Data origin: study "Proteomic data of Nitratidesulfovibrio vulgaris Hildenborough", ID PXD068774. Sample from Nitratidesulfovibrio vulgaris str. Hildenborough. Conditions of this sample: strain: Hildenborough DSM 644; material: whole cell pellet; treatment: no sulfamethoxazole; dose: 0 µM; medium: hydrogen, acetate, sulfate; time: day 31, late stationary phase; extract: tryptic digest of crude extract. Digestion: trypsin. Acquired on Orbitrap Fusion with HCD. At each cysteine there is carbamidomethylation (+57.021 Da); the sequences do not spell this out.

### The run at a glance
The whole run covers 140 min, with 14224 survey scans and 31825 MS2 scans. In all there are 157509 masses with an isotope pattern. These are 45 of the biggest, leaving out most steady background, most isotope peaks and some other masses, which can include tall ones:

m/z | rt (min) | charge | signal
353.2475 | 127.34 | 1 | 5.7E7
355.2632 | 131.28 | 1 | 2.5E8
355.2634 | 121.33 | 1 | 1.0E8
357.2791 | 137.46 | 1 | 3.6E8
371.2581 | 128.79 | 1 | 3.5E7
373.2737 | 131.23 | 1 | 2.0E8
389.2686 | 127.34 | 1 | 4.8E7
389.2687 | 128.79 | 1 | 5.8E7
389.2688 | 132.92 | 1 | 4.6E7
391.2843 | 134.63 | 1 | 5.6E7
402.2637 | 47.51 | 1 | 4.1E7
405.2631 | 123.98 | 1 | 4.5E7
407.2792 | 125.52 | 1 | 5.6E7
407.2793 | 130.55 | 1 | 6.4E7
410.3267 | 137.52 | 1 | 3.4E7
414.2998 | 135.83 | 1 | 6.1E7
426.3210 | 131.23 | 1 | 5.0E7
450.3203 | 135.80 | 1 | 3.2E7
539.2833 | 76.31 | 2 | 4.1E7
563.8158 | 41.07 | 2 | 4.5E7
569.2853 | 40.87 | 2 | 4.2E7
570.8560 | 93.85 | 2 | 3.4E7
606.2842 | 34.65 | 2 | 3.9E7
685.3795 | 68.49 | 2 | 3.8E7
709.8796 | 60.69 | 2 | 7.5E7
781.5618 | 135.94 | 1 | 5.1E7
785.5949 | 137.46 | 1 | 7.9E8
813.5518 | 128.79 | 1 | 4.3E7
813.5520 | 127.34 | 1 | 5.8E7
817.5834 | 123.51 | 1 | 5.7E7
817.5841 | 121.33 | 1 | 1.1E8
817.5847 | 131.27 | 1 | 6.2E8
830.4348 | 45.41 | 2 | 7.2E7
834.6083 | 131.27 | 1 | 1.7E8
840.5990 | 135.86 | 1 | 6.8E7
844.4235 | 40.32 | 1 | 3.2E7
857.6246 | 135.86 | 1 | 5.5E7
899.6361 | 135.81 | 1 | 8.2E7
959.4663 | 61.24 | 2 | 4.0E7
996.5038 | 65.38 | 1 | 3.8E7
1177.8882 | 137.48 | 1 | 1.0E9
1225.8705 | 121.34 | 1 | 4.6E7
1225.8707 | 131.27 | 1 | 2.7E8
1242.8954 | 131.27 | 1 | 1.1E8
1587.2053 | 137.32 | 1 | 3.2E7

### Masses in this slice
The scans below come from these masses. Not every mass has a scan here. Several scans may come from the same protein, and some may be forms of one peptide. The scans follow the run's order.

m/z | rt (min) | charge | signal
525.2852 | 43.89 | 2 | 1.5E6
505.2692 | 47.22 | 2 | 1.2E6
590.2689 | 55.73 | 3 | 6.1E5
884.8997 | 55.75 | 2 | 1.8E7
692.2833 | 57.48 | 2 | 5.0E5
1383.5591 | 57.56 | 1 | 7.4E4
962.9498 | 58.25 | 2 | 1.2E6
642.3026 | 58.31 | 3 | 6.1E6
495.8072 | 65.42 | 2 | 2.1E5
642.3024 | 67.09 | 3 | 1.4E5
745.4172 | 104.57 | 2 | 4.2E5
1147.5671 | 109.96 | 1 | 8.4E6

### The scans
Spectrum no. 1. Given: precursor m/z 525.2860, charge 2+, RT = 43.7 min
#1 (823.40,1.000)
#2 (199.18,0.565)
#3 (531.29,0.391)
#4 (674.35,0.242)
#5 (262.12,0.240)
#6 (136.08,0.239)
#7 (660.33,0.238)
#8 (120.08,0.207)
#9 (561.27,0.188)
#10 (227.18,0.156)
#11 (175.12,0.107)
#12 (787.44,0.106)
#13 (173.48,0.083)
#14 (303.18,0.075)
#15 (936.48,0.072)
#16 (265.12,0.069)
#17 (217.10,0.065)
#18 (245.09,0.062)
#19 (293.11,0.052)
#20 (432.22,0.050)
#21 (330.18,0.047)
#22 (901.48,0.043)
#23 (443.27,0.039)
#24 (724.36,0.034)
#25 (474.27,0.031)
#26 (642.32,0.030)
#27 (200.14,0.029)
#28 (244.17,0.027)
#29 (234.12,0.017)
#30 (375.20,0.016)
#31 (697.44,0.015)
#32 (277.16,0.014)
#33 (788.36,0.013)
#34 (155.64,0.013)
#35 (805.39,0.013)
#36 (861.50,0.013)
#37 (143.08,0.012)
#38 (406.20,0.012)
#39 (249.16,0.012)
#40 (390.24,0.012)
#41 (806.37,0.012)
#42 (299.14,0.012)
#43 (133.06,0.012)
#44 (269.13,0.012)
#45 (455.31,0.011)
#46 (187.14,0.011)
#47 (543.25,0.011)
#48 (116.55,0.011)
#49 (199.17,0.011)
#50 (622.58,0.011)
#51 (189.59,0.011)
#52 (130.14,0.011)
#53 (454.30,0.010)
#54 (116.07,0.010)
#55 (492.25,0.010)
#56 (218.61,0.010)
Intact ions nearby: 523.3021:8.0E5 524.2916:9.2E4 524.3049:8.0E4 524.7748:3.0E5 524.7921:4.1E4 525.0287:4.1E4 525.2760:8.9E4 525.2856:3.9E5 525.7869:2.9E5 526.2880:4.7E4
Best candidate: LIYEGGLER, 99%
Fragment ions: imm. Y at 136.08 | y1 at 175.12 | a2 at 199.18 | b2 at 227.18 | int(IY-CO) at 249.16 | int(YE-CO) at 265.12 | int(IY) at 277.16 | int(YE) at 293.11 | b3 at 390.24 | int(IYE) at 406.20 | y4 at 474.27 | y5 at 531.29 | y6-H2O at 642.32 | y6 at 660.33 | y7-H2O at 805.39 | y7-NH3 at 806.37 | y7 at 823.40 | y8 at 936.48

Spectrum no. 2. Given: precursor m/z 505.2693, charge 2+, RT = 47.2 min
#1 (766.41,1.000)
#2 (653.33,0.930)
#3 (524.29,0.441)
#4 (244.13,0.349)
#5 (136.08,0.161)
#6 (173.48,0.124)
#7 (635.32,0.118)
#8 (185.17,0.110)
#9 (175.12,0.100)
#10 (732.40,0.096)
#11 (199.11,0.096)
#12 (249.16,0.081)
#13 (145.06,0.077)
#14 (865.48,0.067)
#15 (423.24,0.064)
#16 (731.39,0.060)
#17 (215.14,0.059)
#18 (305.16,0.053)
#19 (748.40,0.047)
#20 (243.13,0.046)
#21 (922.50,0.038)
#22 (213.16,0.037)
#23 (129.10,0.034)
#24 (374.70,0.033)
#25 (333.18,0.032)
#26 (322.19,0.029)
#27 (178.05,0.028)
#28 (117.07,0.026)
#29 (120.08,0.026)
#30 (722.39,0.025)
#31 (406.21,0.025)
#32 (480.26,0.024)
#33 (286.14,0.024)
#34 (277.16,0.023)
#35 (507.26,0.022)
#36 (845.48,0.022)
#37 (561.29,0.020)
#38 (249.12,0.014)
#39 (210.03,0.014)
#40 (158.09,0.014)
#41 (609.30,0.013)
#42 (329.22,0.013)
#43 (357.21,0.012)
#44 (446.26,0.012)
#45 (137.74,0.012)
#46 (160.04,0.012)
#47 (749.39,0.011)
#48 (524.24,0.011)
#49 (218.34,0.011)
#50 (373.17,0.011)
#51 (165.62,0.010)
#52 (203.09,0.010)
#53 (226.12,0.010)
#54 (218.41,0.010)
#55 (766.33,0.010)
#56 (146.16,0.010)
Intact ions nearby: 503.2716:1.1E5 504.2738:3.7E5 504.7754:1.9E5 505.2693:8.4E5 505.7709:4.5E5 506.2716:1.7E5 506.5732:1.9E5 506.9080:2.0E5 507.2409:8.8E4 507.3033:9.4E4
Best candidate: SGVIETTFR, 99%
Fragment ions: a2 at 117.07 | imm. F at 120.08 | b2 at 145.06 | y1-NH3 at 158.09 | y1 at 175.12 | int(VI-CO) at 185.17 | int(VI) at 213.16 | int(IE-CO) at 215.14 | b3-H2O at 226.12 | int(IE) at 243.13 | b3 at 244.13 | int(TF) at 249.12 | y2-NH3 at 305.16 | y2 at 322.19 | a4 at 329.22 | b4 at 357.21 | y6-H2O++ at 374.70 | y3-NH3 at 406.21 | y3 at 423.24 | y4-NH3 at 507.26 | y4 at 524.29 | y5-H2O at 635.32 | y5 at 653.33 | y6-H2O at 748.40 | y6-NH3 at 749.39 | y6 at 766.41 | y7 at 865.48 | y8 at 922.50

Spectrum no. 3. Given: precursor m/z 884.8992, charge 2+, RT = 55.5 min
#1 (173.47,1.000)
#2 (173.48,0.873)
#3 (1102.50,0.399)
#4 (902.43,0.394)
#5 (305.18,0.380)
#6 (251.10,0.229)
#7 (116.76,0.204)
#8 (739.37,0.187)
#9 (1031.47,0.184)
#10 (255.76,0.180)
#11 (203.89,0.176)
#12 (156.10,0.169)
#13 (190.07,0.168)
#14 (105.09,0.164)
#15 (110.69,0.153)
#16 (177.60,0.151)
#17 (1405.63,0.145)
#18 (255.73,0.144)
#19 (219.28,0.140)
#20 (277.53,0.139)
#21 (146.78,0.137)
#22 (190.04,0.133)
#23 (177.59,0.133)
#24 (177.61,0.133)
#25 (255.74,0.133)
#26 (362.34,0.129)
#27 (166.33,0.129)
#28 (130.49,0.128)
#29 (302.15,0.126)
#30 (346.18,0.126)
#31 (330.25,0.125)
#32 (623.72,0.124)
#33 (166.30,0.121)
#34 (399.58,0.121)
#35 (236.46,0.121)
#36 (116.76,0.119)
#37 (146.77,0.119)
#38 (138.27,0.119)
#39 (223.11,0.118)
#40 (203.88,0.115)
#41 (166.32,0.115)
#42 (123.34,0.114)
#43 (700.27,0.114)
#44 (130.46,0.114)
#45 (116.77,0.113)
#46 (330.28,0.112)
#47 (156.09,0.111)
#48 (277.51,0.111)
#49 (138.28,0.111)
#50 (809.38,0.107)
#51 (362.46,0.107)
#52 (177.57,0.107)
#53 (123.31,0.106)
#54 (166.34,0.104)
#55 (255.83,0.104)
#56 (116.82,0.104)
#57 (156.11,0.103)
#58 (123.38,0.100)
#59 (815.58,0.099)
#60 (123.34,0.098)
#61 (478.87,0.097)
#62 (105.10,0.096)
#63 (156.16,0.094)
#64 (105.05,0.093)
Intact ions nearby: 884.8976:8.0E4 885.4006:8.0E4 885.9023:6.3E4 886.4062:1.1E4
Best candidate: YSISDTAEYGDYVTGK, 90%
Fragment ions: a2 at 223.11 | b2 at 251.10 | y3 at 305.18 | b3-H2O at 346.18 | y7 at 739.37 | y8 at 902.43 | y9 at 1031.47 | y10 at 1102.50 | y13 at 1405.63

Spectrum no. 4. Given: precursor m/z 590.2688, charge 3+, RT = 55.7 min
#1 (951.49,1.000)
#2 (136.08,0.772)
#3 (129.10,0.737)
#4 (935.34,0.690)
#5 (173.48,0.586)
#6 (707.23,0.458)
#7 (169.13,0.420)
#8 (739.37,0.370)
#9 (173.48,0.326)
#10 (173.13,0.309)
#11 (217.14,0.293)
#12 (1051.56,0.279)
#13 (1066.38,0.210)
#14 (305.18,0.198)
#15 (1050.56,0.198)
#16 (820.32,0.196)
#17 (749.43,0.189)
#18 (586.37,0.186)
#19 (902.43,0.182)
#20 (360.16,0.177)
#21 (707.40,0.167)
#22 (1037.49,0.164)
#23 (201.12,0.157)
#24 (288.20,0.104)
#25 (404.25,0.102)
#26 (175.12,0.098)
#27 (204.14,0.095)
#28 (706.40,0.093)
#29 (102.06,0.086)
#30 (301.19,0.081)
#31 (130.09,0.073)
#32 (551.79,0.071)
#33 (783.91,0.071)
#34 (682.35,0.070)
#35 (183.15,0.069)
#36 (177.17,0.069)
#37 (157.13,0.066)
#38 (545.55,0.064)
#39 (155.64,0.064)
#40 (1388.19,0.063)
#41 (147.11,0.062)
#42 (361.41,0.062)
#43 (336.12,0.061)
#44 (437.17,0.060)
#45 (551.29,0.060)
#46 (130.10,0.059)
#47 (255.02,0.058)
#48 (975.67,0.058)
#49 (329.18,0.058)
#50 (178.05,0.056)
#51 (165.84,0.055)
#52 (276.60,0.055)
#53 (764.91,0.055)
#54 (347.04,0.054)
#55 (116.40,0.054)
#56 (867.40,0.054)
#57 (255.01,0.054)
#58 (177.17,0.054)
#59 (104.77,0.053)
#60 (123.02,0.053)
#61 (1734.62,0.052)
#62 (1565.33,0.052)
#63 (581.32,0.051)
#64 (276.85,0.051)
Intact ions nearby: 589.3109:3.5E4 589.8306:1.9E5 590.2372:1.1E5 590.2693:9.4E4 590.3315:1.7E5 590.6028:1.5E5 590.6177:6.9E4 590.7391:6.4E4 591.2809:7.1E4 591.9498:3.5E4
Same neutral mass as scan 3, in a different charge state and at about the same time. Shared peaks include that scan's y3, y7 and y8.
Best candidate: YSISDTAEYGDYVTGK, 90%
Fragment ions: imm. E at 102.06 | y1-H2O at 129.10 | y1-NH3 at 130.09 | imm. Y at 136.08 | y1 at 147.11 | y2 at 204.14 | y3 at 305.18 | y4 at 404.25 | y6 at 682.35 | y7 at 739.37 | y8 at 902.43

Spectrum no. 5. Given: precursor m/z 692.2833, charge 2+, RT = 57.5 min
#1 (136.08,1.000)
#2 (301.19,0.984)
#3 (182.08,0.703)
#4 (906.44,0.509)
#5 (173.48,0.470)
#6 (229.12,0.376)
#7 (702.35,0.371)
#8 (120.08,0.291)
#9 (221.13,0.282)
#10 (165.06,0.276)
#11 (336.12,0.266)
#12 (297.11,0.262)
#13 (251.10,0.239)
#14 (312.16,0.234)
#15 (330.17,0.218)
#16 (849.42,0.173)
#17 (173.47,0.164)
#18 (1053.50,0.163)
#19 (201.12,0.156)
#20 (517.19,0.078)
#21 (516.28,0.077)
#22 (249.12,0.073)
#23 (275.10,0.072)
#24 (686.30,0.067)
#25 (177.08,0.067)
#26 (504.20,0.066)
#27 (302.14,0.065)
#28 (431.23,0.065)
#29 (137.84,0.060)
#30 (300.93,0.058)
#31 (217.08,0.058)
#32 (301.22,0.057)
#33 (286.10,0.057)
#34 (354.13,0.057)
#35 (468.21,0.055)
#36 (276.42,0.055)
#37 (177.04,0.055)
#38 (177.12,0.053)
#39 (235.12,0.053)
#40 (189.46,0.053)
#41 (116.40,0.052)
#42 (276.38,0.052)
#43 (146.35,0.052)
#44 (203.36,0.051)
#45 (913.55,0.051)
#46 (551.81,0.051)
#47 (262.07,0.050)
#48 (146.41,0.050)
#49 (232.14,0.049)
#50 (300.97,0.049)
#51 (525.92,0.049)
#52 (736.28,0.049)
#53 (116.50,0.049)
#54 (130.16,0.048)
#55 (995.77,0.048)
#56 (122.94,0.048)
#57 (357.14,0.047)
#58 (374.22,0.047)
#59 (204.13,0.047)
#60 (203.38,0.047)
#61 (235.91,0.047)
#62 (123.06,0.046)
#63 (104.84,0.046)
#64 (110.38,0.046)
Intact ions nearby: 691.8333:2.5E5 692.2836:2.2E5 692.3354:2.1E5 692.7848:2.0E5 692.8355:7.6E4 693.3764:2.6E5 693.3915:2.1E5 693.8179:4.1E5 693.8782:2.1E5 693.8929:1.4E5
Against scan 3, this peptide measures about 385.23 Da lighter. The peaks in common include scan 3's b2. Shifted by that mass: that scan's y7 to 354.13 (y3 here), y8 to 517.19 (y4 here).
Best candidate: YSISDTAEYGDY, 85%
Fragment ions: imm. Y at 136.08 | y1 at 182.08 | b2 at 251.10 | y2 at 297.11 | int(TAE) at 302.14 | y3-H2O at 336.12 | y3 at 354.13 | y4 at 517.19

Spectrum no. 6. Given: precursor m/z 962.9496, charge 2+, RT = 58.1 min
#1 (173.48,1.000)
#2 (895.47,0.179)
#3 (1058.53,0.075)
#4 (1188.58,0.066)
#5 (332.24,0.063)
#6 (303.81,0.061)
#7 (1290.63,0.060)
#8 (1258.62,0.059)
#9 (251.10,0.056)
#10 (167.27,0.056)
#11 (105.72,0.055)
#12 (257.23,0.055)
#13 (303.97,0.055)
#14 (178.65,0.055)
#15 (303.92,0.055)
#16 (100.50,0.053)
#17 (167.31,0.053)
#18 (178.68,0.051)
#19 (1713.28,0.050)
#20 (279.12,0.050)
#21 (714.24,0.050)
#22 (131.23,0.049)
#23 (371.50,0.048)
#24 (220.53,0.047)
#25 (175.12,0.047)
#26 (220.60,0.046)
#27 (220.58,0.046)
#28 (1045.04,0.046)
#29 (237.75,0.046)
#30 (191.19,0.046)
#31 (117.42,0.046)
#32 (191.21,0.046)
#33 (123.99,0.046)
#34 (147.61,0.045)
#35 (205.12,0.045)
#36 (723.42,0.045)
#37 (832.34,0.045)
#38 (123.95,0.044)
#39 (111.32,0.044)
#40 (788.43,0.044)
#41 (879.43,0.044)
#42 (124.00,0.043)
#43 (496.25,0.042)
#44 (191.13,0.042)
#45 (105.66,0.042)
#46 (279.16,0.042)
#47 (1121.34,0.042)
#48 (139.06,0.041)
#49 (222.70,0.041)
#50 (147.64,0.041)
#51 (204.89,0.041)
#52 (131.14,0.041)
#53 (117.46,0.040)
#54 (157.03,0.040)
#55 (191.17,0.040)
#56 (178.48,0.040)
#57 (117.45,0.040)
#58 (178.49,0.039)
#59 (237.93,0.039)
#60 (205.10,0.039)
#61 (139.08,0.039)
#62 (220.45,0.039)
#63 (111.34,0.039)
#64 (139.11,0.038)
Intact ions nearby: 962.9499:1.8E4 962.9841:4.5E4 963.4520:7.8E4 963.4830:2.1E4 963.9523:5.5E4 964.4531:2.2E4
Compared with scan 3, this peptide measures about 156.10 Da heavier. Shared peaks include that scan's b2. Shifted by that mass: scan 3's y7 to 895.47 (y8 here), y8 to 1058.53 (y9 here), y10 to 1258.62 (y11 here).
Best candidate: YSISDTAEYGDYVTGKR, 90%
Fragment ions: y1 at 175.12 | b2 at 251.10 | y6 at 723.42 | y8 at 895.47 | y9 at 1058.53 | y11 at 1258.62

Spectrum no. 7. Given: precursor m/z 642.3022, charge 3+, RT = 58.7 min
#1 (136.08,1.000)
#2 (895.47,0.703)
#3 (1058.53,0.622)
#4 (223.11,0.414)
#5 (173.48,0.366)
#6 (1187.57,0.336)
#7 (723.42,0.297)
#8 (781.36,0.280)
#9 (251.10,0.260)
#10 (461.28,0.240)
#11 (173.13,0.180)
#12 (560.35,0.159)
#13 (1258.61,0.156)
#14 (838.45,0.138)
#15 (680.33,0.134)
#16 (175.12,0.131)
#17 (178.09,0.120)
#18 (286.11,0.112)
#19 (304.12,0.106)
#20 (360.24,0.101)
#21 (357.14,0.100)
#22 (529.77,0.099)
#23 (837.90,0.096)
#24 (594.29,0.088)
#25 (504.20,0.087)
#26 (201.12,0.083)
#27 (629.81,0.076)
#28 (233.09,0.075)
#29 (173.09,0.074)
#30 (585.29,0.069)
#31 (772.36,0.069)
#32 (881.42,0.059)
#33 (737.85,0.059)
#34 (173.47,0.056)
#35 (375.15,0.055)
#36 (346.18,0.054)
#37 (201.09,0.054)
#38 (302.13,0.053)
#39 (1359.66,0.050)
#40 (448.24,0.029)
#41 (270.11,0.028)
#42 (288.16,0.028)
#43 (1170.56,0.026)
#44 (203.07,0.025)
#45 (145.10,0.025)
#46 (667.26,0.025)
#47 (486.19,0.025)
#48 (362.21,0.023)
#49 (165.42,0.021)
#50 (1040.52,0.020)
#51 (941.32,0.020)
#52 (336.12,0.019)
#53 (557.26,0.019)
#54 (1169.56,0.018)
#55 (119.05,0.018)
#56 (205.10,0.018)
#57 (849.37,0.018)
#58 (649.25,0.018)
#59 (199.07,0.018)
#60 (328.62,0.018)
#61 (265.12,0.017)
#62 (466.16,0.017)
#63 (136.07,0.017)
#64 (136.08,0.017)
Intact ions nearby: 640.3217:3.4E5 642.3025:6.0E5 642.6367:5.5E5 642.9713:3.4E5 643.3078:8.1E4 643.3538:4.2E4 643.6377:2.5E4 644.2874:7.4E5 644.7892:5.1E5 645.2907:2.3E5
The same neutral mass as scan 6, in a different charge state. The peaks in common include that scan's b2, y1, y6, y8, y9 and y11.
Best candidate: YSISDTAEYGDYVTGKR, 99%
Fragment ions: imm. Y at 136.08 | int(TA-CO) at 145.10 | int(TA) at 173.09 | int(SI-CO) at 173.13 | y1 at 175.12 | int(AE) at 201.09 | int(SI) at 201.12 | int(SD) at 203.07 | a2 at 223.11 | b2-H2O at 233.09 | b2 at 251.10 | int(SDT-H2O) at 286.11 | int(SIS) at 288.16 | int(TAE) at 302.13 | int(SDT) at 304.12 | int(YGD) at 336.12 | b3-H2O at 346.18 | y3 at 360.24 | y6++ at 362.21 | int(SDTA) at 375.15 | y8++ at 448.24 | y4 at 461.28 | y9++ at 529.77 | y5 at 560.35 | y10-H2O++ at 585.29 | y10++ at 594.29 | y11++ at 629.81 | y12++ at 680.33 | y6 at 723.42 | y13++ at 737.85 | y14-H2O++ at 772.36 | y14++ at 781.36 | y15++ at 837.90 | y7 at 838.45 | b8-H2O at 849.37 | y16++ at 881.42 | y8 at 895.47 | y9-H2O at 1040.52 | y9 at 1058.53 | y10-H2O at 1169.56 | y10-H2O isotope at 1170.56 | y10 at 1187.57 | y11 at 1258.61 | y12 at 1359.66

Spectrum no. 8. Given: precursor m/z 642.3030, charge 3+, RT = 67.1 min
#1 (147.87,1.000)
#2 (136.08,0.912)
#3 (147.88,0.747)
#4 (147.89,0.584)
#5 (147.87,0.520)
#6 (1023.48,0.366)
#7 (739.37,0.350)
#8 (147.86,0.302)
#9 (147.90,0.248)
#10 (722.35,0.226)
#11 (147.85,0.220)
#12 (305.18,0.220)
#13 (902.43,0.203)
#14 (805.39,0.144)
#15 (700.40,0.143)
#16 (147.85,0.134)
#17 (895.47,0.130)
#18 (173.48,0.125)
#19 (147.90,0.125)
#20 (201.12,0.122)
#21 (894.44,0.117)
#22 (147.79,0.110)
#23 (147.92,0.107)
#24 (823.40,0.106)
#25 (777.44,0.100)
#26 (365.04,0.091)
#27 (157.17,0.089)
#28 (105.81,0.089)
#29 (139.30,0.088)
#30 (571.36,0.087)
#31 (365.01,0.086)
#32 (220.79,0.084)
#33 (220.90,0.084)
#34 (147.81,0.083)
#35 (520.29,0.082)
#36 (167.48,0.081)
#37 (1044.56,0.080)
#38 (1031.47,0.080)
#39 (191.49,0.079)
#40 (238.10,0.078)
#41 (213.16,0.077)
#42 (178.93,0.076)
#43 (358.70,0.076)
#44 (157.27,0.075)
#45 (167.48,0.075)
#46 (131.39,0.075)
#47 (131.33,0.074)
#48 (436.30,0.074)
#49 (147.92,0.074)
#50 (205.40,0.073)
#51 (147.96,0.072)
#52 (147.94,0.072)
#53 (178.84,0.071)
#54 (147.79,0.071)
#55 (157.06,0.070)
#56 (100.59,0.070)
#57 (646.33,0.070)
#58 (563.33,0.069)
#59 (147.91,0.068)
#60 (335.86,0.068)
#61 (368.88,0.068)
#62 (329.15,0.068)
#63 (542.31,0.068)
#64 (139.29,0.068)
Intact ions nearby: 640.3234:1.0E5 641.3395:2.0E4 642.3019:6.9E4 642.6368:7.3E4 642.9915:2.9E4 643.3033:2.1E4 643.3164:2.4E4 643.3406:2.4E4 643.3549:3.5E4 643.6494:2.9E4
Compared with scan 4, this peptide measures about 156.10 Da heavier. Shared peaks include scan 4's y3, y7 and y8.
Best candidate: RYSISDTAEYGDYVTGK, 90%
Fragment ions: imm. Y at 136.08 | y3 at 305.18 | b4 at 520.29 | b6 at 722.35 | y7 at 739.37 | b7-H2O at 805.39 | b7 at 823.40 | b8 at 894.44 | y8 at 902.43 | b9 at 1023.48 | y9 at 1031.47

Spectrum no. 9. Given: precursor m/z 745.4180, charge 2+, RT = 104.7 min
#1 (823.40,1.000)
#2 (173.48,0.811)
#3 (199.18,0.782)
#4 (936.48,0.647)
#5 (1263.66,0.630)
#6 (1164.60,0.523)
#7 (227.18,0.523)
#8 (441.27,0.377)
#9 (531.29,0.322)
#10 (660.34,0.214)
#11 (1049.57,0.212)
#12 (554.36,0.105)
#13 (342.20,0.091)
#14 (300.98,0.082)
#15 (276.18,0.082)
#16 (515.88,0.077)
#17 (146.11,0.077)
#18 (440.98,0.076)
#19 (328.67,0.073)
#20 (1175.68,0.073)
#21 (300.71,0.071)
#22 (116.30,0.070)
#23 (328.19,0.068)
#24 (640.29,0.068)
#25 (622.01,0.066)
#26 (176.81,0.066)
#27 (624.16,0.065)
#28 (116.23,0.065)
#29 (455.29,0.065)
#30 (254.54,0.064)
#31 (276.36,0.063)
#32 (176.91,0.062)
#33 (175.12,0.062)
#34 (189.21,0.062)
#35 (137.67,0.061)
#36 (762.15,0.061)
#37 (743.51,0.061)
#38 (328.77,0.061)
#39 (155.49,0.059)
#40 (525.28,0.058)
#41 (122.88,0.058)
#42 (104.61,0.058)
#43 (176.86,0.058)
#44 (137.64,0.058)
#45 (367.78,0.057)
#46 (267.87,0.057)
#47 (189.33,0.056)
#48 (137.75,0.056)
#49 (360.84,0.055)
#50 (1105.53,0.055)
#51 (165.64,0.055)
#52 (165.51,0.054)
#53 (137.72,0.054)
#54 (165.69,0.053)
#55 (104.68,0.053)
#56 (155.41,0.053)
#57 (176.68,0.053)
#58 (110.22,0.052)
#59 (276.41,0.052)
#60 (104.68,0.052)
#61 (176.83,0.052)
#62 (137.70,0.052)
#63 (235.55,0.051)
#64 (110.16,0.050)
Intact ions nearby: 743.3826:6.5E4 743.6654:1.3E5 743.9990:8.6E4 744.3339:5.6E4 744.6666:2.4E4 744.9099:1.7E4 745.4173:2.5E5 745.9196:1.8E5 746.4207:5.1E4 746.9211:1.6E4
Compared with scan 1, this peptide measures about 440.26 Da heavier. Shared peaks include scan 1's b2, y1, y5, y6, y7 and y8.
Best candidate: LIVDLIYEGGLER, 99%
Fragment ions: y1 at 175.12 | a2 at 199.18 | b2 at 227.18 | int(IVD) at 328.19 | int(DLI) at 342.20 | b4 at 441.27 | y9++ at 525.28 | y5 at 531.29 | b5 at 554.36 | y6 at 660.34 | y7 at 823.40 | y8 at 936.48 | y9 at 1049.57 | y10 at 1164.60 | y11 at 1263.66

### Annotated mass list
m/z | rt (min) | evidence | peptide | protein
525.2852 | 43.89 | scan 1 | LIYEGGLER | ilvC
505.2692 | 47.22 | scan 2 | SGVIETTFR | ilvC
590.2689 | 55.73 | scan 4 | YSISDTAEYGDYVTGK | ilvC
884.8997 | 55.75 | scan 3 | YSISDTAEYGDYVTGK | ilvC
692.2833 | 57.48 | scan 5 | YSISDTAEYGDY | ilvC
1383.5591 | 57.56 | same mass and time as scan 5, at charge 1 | YSISDTAEYGDY | ilvC
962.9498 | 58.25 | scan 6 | YSISDTAEYGDYVTGKR | ilvC
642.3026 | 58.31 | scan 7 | YSISDTAEYGDYVTGKR | ilvC
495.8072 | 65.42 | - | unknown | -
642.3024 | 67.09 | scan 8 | RYSISDTAEYGDYVTGK | ilvC
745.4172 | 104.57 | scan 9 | LIVDLIYEGGLER | ilvC
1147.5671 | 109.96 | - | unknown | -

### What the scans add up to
- Scans 1, 2, 3, 4, 5, 6, 7, 8 and 9: 7 peptides of Ketol-acid reductoisomerase (NADP(+)) (ilvC, Q72CA6). These scans cover residues 176-184, 233-245 and 247-264 of its 331 residues.